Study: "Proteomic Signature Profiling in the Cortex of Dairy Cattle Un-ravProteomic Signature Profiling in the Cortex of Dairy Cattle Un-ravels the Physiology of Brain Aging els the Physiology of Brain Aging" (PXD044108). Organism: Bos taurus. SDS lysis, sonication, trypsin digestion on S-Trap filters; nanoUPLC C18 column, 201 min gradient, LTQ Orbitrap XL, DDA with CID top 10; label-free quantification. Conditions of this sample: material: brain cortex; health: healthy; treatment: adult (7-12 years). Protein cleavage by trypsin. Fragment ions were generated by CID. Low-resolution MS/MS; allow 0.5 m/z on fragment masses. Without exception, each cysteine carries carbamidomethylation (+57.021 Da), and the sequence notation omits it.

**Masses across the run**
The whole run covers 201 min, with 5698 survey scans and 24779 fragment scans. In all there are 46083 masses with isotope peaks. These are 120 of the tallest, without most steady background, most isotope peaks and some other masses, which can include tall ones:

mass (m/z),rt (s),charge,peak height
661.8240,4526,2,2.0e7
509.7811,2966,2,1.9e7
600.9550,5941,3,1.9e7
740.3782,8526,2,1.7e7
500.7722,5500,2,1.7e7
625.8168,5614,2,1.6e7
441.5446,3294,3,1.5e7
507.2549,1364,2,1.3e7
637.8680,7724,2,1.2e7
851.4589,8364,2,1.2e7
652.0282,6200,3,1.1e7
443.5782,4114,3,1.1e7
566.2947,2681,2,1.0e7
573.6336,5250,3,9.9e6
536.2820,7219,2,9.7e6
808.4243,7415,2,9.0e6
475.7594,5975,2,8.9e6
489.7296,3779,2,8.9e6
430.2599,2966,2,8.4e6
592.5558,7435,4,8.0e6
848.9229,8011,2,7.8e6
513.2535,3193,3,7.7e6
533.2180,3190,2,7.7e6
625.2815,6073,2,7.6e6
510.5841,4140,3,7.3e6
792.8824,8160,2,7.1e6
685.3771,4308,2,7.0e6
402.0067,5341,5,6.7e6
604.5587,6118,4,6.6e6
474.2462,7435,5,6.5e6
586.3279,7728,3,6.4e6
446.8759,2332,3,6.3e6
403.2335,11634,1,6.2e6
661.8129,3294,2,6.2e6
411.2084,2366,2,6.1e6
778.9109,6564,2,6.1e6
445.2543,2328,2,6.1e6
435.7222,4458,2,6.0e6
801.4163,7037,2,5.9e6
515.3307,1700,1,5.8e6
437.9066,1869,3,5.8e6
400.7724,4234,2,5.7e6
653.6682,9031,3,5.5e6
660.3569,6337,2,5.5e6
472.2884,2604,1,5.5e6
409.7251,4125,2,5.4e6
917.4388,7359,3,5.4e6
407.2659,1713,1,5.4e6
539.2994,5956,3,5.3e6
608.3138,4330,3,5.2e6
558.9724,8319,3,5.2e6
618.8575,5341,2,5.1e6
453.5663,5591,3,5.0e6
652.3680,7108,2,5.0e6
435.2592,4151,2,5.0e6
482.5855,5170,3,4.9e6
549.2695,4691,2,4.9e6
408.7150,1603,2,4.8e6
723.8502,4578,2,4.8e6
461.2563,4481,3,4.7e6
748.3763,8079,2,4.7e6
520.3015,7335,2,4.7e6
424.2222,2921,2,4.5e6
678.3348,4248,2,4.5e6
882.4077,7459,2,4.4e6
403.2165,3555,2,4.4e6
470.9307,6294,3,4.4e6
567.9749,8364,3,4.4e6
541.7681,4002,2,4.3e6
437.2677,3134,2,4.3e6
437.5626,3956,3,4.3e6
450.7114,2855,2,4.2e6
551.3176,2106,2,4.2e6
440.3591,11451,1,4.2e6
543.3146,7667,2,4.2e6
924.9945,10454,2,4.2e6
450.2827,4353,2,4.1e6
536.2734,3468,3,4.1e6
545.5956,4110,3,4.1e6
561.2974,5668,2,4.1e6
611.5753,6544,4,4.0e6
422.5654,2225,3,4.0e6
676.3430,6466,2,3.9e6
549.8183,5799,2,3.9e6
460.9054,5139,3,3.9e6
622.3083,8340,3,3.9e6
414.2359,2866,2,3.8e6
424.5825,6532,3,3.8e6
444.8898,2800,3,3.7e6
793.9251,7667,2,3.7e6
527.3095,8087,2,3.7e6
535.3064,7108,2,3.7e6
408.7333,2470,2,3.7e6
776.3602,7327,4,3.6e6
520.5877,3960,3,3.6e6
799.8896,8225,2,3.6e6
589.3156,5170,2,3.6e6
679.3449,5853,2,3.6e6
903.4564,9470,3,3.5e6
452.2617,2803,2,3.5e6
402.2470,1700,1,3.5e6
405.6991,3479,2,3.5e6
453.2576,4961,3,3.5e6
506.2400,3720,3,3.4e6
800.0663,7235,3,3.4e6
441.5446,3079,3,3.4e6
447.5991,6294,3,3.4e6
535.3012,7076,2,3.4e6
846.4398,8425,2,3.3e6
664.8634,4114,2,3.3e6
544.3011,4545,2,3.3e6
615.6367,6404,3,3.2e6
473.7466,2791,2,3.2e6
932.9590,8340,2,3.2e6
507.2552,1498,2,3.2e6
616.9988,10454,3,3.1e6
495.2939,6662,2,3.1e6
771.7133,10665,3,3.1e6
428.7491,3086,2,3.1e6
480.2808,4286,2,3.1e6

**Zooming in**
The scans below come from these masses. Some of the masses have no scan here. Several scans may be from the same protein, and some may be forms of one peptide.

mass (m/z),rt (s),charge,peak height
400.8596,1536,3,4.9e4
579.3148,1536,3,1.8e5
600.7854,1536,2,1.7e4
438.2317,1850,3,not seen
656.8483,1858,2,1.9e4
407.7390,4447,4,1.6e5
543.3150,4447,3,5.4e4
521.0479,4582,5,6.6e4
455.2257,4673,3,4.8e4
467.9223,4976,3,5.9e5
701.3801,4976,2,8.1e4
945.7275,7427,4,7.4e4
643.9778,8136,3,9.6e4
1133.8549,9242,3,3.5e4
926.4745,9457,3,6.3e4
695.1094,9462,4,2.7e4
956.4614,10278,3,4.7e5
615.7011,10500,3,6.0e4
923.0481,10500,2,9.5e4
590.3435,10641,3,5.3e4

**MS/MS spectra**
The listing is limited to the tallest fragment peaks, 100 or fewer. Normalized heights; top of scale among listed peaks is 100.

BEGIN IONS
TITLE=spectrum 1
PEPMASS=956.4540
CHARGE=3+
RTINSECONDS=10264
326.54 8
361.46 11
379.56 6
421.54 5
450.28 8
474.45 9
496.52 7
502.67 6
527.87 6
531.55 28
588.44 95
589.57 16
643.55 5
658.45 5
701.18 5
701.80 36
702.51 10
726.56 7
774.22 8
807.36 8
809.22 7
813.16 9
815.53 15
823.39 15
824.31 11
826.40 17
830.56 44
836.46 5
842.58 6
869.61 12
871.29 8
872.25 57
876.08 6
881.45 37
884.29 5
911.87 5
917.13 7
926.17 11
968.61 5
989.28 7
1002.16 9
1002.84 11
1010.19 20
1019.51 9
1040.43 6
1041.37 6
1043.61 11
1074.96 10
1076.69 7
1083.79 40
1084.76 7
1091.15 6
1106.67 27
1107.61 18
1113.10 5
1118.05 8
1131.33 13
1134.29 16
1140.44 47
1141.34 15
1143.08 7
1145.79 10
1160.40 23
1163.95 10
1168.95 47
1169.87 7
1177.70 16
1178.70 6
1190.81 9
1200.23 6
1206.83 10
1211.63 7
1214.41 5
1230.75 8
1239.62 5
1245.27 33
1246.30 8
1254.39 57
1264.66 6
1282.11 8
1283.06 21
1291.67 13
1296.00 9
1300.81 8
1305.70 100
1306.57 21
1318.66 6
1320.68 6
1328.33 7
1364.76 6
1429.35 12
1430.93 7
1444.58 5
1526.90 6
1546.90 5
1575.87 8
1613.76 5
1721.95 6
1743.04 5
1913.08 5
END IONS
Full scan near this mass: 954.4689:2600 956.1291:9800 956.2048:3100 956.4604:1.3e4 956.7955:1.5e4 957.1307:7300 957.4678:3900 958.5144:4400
Marked peaks: y3 +GER (361.46), y4 +L (474.45), y5 +G (531.55), y6 +G (588.44), y8 +EL (830.56), y10 +YL (1106.67), y11 +A (1177.70), y12 +N (1291.67), y20(2+) (1143.08), y23(2+) +PLD (1305.70), b11 (1300.81), b15(2+) (881.45), b17(2+) +YL (1019.51), b18(2+) +E (1083.79), b19(2+) +L (1140.44), b20(2+) +G (1168.95), b22(2+) +GL (1254.39), b23(2+) +G (1283.06), y20-H2O(2+) (1134.29), b4-H2O (450.28), b7-H2O (823.39), b10-H2O (1211.63), b20-H2O(2+) (1160.40), b22-H2O(2+) (1245.27), y6 M+1 (589.57), y10 M+1 (1107.61), y11 M+1 (1178.70)
Ranking:
#1 EQPLDEEMKEAFQ(deam)NAYLELGGLGER	0.80
#2 EQPLDEEMKEAFQN(deam)AYLELGGLGER	0.15
The doubt is over which residue is modified.
From: Sodium/potassium-transporting ATPase subunit alpha (ATP1A3, A0A3Q1N346)

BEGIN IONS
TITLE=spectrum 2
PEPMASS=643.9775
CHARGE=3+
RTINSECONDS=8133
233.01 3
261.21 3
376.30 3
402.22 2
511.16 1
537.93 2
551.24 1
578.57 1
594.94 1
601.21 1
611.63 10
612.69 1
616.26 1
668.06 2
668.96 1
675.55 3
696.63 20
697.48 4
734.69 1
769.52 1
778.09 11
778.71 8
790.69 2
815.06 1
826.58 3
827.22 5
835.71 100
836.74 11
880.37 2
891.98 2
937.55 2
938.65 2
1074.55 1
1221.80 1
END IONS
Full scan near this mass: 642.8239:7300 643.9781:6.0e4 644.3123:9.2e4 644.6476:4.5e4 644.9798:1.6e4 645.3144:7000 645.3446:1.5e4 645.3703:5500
Marked peaks: y3 +VQR (402.22), y6 +GSE (675.55), y8 +FD (937.55), y9 +H (1074.55), y9(2+) (537.93), y10(2+) +F (611.63), y12(2+) +GI (696.63), y13(2+) +Y (778.09), y14(2+) +D (835.71), b2 +FL (261.21), b3 +D (376.30), y14-H2O(2+) (826.58)
Ranking:
#1 FLDYGIFHFDGSEVQR	0.99
From: Synaptojanin-1 (SYNJ1, O18964)

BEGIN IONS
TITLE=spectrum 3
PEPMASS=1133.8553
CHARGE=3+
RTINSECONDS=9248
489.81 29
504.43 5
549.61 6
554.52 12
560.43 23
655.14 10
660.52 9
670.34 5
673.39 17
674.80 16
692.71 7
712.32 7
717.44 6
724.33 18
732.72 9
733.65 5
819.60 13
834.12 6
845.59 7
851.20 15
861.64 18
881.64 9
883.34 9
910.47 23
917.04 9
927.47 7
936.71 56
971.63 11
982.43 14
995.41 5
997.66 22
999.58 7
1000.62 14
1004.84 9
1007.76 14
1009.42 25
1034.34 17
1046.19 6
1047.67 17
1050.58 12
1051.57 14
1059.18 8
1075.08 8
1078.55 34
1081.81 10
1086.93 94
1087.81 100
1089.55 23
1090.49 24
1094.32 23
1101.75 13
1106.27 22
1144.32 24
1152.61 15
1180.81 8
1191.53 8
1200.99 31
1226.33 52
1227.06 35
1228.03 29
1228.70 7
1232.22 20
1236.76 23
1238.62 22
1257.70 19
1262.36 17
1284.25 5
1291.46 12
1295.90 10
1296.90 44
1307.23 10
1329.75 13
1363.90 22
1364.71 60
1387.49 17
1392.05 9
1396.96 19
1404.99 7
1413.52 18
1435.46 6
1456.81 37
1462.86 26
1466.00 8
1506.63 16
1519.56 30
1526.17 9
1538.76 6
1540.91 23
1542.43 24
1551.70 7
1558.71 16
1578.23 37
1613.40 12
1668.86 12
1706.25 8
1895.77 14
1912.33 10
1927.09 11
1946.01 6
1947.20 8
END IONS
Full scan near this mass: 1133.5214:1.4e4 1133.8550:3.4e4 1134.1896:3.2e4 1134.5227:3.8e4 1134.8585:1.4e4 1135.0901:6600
Marked peaks: y6 (560.43), y8 +DG (732.72), y10 +GF (936.71), y11 +D (1051.57), y12 +E (1180.81), y14 +SE (1396.96), y21(2+) (1086.93), y23(2+) +N(deam)I (1200.99), y24(2+) +L (1257.70), y25(2+) +V (1307.23), b6 (673.39), b9 +NVL (999.58), b19(2+) (1046.19), b29(2+) (1542.43), b31(2+) +AA (1613.40), y9-H2O (861.64), y27-H2O(2+) (1404.99), b20-H2O(2+) (1101.75), y8 M+1 (733.65)
Ranking:
#1 VTEMLVNVLN(deam)ICSDDELGSEEDGFDGATAAAR	0.70
From: Protein phosphatase 3 catalytic subunit alpha (PPP3CA, P48452), if the peptide is right

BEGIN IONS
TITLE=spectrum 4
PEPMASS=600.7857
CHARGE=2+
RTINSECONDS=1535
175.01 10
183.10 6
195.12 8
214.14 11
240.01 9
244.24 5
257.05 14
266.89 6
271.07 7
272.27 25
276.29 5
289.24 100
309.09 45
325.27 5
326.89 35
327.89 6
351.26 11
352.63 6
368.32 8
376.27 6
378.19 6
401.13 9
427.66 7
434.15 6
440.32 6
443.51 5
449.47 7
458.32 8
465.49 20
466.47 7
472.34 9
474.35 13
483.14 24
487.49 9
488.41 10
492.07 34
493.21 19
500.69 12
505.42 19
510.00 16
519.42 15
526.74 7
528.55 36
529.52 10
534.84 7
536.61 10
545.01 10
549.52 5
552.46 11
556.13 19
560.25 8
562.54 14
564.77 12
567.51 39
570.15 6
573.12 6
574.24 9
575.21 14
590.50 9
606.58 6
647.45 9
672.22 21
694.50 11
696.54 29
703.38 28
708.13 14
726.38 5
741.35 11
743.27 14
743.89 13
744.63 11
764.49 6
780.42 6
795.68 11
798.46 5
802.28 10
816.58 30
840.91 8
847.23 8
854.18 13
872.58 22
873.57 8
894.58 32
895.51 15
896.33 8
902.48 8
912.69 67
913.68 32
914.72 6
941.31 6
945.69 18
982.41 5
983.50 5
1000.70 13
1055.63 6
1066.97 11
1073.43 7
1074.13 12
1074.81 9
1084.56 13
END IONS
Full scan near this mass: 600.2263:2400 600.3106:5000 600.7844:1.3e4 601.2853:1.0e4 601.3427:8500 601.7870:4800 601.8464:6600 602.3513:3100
Marked peaks: y2 +NR (289.24), y4 +TD (505.42), y5 +T (606.58), y7 +EH (872.58), y8 +Q (1000.70), b4 (458.32), b6 +HT (696.54), b8 +TD (912.69), y2-NH3 (272.27), y4-NH3 (488.41), y6-NH3 (726.38), y8-NH3 (983.50), y8-H2O(2+) (492.07), b4-H2O (440.32), b7-NH3 (780.42), b8-H2O (894.58), y7 M+1 (873.57), b8 M+1 (913.68)
Ranking:
#1 SLQEHTTDNR	0.99
From: Synaptojanin-1 (SYNJ1, O18964)

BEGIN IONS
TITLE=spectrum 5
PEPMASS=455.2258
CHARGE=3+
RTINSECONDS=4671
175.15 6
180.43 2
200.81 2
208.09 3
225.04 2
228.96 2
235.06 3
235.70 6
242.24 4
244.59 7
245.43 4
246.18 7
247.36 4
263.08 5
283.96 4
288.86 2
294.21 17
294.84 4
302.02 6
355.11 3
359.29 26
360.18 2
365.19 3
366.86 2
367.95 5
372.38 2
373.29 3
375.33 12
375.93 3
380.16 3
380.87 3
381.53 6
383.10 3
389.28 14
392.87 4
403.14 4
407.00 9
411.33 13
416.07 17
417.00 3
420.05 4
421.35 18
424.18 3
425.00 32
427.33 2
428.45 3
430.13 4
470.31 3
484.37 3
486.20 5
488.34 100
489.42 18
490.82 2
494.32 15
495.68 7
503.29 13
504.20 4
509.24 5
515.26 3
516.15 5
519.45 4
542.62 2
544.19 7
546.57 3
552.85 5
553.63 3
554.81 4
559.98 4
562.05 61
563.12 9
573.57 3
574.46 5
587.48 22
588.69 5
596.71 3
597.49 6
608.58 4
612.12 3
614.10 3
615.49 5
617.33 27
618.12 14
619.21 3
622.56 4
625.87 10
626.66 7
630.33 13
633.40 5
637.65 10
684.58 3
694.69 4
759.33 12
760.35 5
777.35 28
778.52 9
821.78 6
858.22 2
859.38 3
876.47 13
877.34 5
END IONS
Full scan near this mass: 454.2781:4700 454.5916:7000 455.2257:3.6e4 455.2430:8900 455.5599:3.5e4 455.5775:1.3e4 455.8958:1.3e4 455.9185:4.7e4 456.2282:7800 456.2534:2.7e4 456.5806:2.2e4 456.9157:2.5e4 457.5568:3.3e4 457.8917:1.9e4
Marked peaks: y1 +R (175.15), y2 +A (246.18), y3 +I (359.29), y4 +E (488.34), y5 +V (587.48), y5(2+) (294.21), y7(2+) +DF (425.00), b4 (515.26), b5 +D (630.33), b6 +F (777.35), b6(2+) (389.28), b7 +V (876.47), b8(2+) +E (503.29), b6-H2O (759.33), b8-H2O(2+) (494.32), y3 M+1 (360.18), y4 M+1 (489.42), b6 M+1 (778.52), b7 M+1 (877.34)
Ranking:
#1 ERNDDFVEIAR	0.99
From: a variant or close relative of Synaptojanin-1 (SYNJ1, O18964)

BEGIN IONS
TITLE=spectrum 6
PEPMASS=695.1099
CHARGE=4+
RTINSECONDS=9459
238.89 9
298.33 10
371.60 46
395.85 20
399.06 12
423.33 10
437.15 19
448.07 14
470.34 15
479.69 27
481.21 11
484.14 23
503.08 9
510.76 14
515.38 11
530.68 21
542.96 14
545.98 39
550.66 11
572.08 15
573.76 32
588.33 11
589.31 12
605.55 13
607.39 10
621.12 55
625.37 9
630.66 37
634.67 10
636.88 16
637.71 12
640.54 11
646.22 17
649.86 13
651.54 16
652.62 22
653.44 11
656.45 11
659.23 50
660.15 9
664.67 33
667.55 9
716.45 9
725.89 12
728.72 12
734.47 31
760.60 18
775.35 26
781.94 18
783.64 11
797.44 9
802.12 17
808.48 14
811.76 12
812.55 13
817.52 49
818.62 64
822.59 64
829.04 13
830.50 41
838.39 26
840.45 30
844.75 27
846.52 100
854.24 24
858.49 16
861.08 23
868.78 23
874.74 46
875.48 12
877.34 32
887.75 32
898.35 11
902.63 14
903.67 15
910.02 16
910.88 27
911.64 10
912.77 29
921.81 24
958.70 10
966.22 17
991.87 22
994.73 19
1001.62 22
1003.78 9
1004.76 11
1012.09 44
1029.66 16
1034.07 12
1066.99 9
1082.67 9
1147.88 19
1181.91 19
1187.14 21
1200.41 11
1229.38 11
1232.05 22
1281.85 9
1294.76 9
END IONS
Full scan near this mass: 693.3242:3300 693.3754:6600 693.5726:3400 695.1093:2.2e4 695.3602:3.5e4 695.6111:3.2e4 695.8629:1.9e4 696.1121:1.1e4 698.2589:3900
Marked peaks: y3 +PVR (371.60), y7 (830.50), y8 +G (887.75), y9 +A (958.70), y10 +A (1029.66), y17(2+) (898.35), y24(3+) (846.52), b11 (1082.67), b16(2+) (818.62), b18(2+) +LA (910.88), y6-H2O (652.62), y6-H2O M+1 (653.44)
Ranking:
#1 AAVAPEEVSEVIFGHVLAAGCGQNPVR	0.90
From: Acetyl-CoA acetyltransferase 2 (ACAT2, Q17QI3)

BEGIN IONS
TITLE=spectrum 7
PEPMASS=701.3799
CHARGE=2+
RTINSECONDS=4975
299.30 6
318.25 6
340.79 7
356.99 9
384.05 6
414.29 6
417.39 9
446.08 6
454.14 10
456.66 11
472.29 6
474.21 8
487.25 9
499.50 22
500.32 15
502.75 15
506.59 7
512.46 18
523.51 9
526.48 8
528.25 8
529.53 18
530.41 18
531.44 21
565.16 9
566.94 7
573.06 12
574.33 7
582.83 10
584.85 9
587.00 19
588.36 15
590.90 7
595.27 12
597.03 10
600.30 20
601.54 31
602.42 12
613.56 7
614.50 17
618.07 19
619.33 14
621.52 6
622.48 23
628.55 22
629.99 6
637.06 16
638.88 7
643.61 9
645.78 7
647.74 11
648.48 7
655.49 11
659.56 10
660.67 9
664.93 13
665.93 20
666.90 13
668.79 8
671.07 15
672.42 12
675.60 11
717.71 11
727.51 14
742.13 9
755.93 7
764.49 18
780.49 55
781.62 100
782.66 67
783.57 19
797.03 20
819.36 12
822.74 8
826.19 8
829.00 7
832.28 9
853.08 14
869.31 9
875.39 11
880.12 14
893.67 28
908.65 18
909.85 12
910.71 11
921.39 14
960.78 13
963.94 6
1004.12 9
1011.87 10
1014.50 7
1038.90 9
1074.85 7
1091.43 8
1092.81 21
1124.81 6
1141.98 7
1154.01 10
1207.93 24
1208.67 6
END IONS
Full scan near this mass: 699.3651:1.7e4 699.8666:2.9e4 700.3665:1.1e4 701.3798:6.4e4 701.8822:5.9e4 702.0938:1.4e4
Marked peaks: y5 (622.48), y8 +GTL (893.67), y10 +AQ (1092.81), b8 (780.49), y10-H2O (1074.85)
Ranking:
#1 GHDAQGTLSKIFK	0.98
From: Myelin basic protein (MBP, P02687)

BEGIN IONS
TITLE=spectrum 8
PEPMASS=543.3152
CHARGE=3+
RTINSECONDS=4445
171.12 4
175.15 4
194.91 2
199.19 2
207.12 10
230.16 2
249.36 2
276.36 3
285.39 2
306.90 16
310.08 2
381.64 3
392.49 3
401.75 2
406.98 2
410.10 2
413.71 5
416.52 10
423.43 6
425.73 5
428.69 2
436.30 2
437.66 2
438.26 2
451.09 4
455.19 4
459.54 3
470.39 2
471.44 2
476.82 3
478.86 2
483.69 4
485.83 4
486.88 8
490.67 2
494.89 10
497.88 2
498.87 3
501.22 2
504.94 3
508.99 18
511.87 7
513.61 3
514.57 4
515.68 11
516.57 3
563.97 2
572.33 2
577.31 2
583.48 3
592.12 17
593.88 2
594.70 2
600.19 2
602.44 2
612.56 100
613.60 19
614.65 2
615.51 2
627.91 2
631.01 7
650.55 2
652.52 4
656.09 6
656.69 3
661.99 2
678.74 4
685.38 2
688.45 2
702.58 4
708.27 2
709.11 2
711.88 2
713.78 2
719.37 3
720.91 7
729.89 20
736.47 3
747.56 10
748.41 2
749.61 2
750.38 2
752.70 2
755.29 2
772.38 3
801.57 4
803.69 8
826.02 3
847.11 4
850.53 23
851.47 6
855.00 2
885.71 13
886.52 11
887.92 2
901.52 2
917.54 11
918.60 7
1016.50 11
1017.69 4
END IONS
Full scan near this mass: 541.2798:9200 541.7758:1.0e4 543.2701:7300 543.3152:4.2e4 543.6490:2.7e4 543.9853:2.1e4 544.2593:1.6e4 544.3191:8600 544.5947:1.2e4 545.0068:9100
Marked peaks: y1 +R (175.15), y3 +LK (416.52), y4 +V (515.68), y5 +P (612.56), y5(2+) (306.90), y11(2+) (592.12), y13(2+) +FK (729.89), b2 +AV (171.12), b7 (688.45), b8 +D (803.69), b9 +N (917.54), b10 +V (1016.50), b10(2+) (508.99), y4 M+1 (516.57), y5 M+1 (613.60), b9 M+1 (918.60), b10 M+1 (1017.69)
Ranking:
#1 AVFKGGQDNVPVLKR	0.99
From: Sodium/potassium-transporting ATPase subunit alpha (ATP1A3, A0A3Q1N346)

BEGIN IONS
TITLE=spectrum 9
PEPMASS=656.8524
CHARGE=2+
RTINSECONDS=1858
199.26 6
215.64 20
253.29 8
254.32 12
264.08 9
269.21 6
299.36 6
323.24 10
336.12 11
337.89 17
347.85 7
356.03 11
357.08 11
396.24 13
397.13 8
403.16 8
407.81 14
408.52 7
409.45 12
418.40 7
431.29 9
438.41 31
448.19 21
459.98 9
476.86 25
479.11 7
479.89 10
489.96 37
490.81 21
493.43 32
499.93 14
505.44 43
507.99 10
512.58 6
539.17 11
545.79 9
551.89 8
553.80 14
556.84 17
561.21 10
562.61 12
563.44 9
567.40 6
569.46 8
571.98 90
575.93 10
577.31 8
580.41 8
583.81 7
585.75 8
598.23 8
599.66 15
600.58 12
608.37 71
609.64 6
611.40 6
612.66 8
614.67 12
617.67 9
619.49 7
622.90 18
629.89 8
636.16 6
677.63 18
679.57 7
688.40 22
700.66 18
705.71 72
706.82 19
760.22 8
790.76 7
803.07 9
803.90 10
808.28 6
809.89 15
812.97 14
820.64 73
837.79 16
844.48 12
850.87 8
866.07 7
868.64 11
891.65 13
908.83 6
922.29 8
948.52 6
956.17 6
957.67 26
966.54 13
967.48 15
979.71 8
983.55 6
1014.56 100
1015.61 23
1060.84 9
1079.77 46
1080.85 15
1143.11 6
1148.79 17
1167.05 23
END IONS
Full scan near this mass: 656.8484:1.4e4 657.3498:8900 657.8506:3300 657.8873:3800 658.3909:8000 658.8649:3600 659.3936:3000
Marked peaks: y5 (505.44), y7 +AQ(deam) (705.71), y8 +D (820.64), y9 +H (957.67), y10 +G (1014.56), y10(2+) (507.99), y11(2+) +K (571.98), b3 +GLK (299.36), b5 +GH (493.43), b6 +D (608.37), b7 +A (679.57), b10 +Q(deam)GT (966.54), b11 +L (1079.77), b10-H2O (948.52), b12-H2O (1148.79), y7 M+1 (706.82), y10 M+1 (1015.61), b11 M+1 (1080.85)
Ranking:
#1 GLKGHDAQ(deam)GTLSK	0.98
From: Myelin basic protein (MBP, P02687)

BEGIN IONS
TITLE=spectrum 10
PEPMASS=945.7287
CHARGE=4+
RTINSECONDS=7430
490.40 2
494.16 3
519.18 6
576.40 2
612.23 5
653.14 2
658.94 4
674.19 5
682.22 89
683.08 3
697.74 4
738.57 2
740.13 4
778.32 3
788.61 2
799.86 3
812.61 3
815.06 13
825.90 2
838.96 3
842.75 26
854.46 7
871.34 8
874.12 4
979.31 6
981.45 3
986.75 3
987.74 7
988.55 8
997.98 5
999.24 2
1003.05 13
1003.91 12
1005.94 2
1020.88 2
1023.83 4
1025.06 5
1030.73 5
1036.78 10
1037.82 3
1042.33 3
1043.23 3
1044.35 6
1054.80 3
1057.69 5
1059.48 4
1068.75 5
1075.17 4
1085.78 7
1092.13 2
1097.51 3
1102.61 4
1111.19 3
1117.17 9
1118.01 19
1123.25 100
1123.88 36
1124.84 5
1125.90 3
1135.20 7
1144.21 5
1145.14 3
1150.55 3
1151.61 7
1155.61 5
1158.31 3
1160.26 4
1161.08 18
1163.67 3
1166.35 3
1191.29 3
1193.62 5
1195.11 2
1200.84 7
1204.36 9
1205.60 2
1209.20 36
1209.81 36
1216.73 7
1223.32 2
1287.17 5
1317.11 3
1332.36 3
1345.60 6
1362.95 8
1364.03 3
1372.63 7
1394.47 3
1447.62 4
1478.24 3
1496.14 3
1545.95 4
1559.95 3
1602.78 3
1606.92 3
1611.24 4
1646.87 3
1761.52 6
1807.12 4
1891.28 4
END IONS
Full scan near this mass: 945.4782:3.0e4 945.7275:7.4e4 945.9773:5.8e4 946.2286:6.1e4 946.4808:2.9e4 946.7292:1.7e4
Marked peaks: y4 (490.40), y11 (1362.95), y11(2+) (682.22), y13 +ED (1606.92), y16(2+) +HET (987.74), y17(2+) +I (1044.35), y19(2+) +LS (1144.21), y28(3+) (1123.25), y29(3+) +I (1161.08), b21(2+) (1209.20), y28-H2O(3+) (1117.17), y8 or b18(2+) (1036.78), y11 M+1 (1364.03)
Ranking:
#1 VAEIPFNSTNKYQLSIHETEDPNDNRYLLVMK isolated at M+1	0.55
#2 VAEIPFN(deam)STNKYQLSIHETEDPNDNRYLLVMK	0.10
#3 VAEIPFNSTN(deam)KYQLSIHETEDPNDNRYLLVMK	0.05
#4 VAEIPFNSTNKYQLSIHETEDPN(deam)DNRYLLVMK	0.05
From: Sodium/potassium-transporting ATPase subunit alpha (ATP1A3, A0A3Q1N346), if the peptide is right

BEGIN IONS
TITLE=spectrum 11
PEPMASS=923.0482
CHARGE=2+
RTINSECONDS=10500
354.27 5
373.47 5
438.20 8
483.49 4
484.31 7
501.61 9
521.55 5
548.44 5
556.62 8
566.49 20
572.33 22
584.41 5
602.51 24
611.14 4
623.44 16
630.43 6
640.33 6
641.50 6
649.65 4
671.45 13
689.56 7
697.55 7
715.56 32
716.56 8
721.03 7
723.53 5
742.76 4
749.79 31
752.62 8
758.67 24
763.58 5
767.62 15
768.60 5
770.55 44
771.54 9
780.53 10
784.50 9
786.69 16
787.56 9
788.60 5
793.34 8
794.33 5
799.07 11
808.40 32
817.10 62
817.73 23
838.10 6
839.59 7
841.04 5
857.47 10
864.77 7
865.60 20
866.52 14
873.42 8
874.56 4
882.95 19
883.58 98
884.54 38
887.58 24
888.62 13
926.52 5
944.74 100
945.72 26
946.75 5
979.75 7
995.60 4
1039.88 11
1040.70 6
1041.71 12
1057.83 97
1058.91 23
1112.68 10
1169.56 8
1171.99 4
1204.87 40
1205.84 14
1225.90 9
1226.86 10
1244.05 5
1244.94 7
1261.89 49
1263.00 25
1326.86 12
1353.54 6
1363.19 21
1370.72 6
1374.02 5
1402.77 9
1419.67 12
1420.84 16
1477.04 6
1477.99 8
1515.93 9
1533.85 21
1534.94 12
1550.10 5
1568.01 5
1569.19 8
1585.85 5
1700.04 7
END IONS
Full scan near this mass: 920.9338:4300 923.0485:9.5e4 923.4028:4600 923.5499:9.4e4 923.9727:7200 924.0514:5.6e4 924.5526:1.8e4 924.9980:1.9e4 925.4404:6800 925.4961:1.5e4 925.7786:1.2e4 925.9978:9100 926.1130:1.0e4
Marked peaks: y3 +LLK (373.47), y4 +Q (501.61), y5 +T (602.51), y6 +L (715.56), y7 +A (786.69), y8 +T (887.58), y9 +G (944.74), y10 +I (1057.83), y11 +F (1204.87), y12 +G (1261.89), y15 +GGT (1477.04), y16 +G (1533.85), y16(2+) (767.62), y17(2+) +V (817.10), b8 (641.50), y6-H2O (697.55), y12-NH3 (1244.94), y16-H2O (1515.93), y16-H2O(2+) (758.67), b7-H2O (566.49), b8-H2O (623.44), b9-H2O (770.55), b10-H2O (883.58), b12-H2O (1041.71), b13-H2O (1112.68), b14-H2O (1225.90), b15-H2O (1326.86), b17-H2O (1568.01), y6 M+1 (716.56), b9-H2O M+1 (771.54), y7 M+1 (787.56), b10-H2O M+1 (884.54), y8 M+1 (888.62), y9 M+1 (945.72), y10 M+1 (1058.91), y11 M+1 (1205.84), y12 M+1 (1263.00), y16 M+1 (1534.94)
Ranking:
#1 VLVGGGTGFIGTALTQLLK	0.99
From: Epimerase family protein SDR39U1 (SDR39U1, Q17QH8)

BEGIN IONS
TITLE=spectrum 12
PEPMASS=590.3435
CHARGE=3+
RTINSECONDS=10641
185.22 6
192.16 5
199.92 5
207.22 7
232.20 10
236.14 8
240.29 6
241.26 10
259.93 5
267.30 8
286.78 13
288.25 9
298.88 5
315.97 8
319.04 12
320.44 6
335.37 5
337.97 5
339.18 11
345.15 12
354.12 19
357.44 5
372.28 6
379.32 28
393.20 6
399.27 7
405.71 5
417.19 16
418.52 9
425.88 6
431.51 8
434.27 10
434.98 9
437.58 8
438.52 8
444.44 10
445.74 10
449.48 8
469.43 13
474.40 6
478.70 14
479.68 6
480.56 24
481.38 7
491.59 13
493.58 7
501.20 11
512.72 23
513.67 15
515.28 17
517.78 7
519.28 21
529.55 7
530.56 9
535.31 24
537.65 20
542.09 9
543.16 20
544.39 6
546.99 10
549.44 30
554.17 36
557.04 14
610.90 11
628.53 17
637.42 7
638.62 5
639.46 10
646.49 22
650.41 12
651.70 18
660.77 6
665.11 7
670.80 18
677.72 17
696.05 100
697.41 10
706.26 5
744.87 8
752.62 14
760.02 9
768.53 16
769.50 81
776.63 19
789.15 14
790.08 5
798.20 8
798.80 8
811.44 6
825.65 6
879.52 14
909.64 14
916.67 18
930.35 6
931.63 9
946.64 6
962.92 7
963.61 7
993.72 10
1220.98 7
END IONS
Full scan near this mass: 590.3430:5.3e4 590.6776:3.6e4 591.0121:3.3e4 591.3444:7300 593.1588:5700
Marked peaks: y2 +GR (232.20), y3 +F (379.32), y5 +AV (549.44), y6 +Q (677.72), y7 +V (776.63), y9 +AV (946.64), b6 (639.46), b10 (993.72), b11(2+) +V (546.99), b12 +Q (1220.98), b12(2+) (610.90), b13(2+) +A (646.49), b14(2+) +V (696.05), b15(2+) +F (769.50), b16(2+) +G (798.20), b16-H2O(2+) (789.15), a3 (288.25)
Ranking:
#1 PAFIPLPSAVVQAVFGR	0.90
From: Epimerase family protein SDR39U1 (SDR39U1, Q17QH8)

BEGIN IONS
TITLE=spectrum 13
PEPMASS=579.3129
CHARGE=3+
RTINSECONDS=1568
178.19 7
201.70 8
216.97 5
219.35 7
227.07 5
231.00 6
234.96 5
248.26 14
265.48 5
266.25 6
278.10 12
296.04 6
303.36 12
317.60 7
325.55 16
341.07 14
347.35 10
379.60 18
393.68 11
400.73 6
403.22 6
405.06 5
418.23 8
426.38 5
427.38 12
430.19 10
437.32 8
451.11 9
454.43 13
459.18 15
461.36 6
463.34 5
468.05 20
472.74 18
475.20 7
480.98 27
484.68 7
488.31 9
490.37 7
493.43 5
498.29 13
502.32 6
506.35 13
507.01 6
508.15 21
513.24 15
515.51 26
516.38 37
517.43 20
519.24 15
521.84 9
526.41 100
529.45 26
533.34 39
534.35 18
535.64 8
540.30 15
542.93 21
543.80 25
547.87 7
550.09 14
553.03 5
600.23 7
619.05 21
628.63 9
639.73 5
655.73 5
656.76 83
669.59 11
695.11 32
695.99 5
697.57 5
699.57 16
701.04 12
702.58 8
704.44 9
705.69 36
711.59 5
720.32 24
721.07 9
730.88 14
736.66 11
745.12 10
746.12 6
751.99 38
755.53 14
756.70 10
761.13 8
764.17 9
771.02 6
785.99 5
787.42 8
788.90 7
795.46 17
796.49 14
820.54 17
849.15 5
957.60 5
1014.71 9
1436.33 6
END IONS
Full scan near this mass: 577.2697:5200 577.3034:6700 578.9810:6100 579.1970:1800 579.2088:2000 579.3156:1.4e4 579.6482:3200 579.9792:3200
Compared with scan 9, this peptide measures about 423.23 Da heavier. Recurring here: that scan's y7, y8, y9 and y10.
Marked peaks: y3 +LSK (347.35), y7 (705.69), y8 +D (820.54), y9 +H (957.60), y10 +G (1014.71), y12(2+) +LK (628.63), y13(2+) +G (656.76), b3 +SAH (296.04), b9(2+) (459.18), b10(2+) +D (516.38), b14(2+) (695.11), b15(2+) +L (751.99), b16(2+) +S (795.46), y5-NH3 (488.31), b5-H2O (463.34), b7-H2O (704.44), b11-H2O(2+) (542.93), y10(2+) or b10-NH3(2+) (508.15)
Ranking:
#1 SAHKGLKGHDAQ(deam)GTLSK	0.65
From: Myelin basic protein (MBP, P02687), if the peptide is right

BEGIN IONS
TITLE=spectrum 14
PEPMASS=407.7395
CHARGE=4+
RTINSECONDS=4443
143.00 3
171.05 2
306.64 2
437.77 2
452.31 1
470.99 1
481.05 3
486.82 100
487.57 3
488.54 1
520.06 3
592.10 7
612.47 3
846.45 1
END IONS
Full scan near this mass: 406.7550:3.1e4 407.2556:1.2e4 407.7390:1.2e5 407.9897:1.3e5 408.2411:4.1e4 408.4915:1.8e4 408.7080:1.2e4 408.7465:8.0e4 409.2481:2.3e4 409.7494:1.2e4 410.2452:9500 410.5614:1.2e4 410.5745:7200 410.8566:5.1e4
The same neutral mass as scan 8, in a different charge state and at about the same time. Recurring here: that scan's b2, y5, y5(2+) and y11(2+).
Marked peaks: y5 (612.47), y5(2+) (306.64), y11(2+) (592.10), y13(3+) +FK (486.82), b2 +AV (171.05), a2 (143.00)
Ranking:
#1 AVFKGGQDNVPVLKR	0.90
From: Sodium/potassium-transporting ATPase subunit alpha (ATP1A3, A0A3Q1N346)

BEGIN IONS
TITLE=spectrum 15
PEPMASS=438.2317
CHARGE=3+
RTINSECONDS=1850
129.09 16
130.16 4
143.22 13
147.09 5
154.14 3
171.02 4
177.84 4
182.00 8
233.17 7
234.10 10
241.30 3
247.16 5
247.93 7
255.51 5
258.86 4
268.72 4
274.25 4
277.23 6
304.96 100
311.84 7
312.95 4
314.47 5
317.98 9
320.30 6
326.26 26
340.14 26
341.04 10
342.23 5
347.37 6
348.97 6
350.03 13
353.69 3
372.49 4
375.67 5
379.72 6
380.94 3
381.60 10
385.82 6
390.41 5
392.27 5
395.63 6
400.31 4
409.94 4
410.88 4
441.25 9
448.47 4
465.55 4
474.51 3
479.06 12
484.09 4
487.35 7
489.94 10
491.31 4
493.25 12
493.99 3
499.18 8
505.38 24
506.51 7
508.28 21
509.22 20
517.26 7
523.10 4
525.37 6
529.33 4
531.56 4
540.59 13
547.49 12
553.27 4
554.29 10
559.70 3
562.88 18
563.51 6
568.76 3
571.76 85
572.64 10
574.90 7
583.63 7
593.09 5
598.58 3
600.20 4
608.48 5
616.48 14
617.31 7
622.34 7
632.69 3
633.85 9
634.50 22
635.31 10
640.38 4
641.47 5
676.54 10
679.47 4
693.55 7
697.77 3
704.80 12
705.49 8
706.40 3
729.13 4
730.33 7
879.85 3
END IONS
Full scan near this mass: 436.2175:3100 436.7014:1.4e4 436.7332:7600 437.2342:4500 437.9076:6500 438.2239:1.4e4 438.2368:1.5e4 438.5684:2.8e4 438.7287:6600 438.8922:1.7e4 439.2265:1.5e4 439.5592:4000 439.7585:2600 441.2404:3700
The same neutral mass as scan 9, in a different charge state and at about the same time. Recurring here: that scan's b5, b6, b7, y5, y7 and y11(2+).
Marked peaks: y1 +K (147.09), y2 +S (234.10), y3 +L (347.37), y4 +T (448.47), y5 +G (505.38), y6 +Q(deam) (634.50), y6(2+) (317.98), y7 +A (705.49), y11(2+) (571.76), b5 (493.25), b6 +D (608.48), b6(2+) (304.96), b7 +A (679.47), b7(2+) (340.14), b11(2+) (540.59), y1-H2O (129.09), y11-H2O(2+) (562.88), a2 (143.22), y5 M+1 (506.51), y6 M+1 (635.31), y7 M+1 (706.40)
Ranking:
#1 GLKGHDAQ(deam)GTLSK	0.99
From: Myelin basic protein (MBP, P02687)

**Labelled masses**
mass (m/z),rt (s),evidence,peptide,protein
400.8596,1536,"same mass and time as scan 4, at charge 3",SLQEHTTDNR,SYNJ1
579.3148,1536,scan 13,SAHKGLKGHDAQ(deam)GTLSK (uncertain),"MBP, if the peptide is right"
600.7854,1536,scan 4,SLQEHTTDNR,SYNJ1
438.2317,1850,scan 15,GLKGHDAQ(deam)GTLSK,MBP
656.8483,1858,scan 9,GLKGHDAQ(deam)GTLSK,MBP
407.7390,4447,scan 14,AVFKGGQDNVPVLKR,ATP1A3
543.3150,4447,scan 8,AVFKGGQDNVPVLKR,ATP1A3
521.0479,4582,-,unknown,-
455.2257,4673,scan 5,ERNDDFVEIAR,a variant or close relative of SYNJ1
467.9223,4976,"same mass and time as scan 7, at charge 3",GHDAQGTLSKIFK,MBP
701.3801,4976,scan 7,GHDAQGTLSKIFK,MBP
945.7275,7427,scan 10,VAEIPFNSTNKYQLSIHETEDPNDNRYLLVMK isolated at M+1 (uncertain),"ATP1A3, if the peptide is right"
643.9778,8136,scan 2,FLDYGIFHFDGSEVQR,SYNJ1
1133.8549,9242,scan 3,VTEMLVNVLN(deam)ICSDDELGSEEDGFDGATAAAR (uncertain),"PPP3CA, if the peptide is right"
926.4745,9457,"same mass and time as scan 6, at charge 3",AAVAPEEVSEVIFGHVLAAGCGQNPVR,ACAT2
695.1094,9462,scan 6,AAVAPEEVSEVIFGHVLAAGCGQNPVR,ACAT2
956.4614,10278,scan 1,EQPLDEEMKEAFQ(deam)NAYLELGGLGER (site uncertain),ATP1A3
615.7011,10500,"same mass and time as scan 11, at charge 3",VLVGGGTGFIGTALTQLLK,SDR39U1
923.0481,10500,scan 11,VLVGGGTGFIGTALTQLLK,SDR39U1
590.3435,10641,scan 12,PAFIPLPSAVVQAVFGR,SDR39U1

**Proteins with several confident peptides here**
- Scans 1, 8 and 14: 2 peptides of Sodium/potassium-transporting ATPase subunit alpha (ATP1A3, A0A3Q1N346). These scans cover residues 422-436 and 518-542 of its 1014 residues. Scan 10 may belong here too.
- Scans 2, 4 and 5: 3 peptides of Synaptojanin-1 (SYNJ1, O18964) or of its close relatives.
- Scans 7, 9 and 15: 2 peptides of Myelin basic protein (MBP, P02687). These scans cover residues 139-154 of its 169 residues. Scan 13 may belong here too.
- Scans 11 and 12: 2 peptides of Epimerase family protein SDR39U1 (SDR39U1, Q17QH8). These scans cover residues 3-21 and 240-256 of its 294 residues.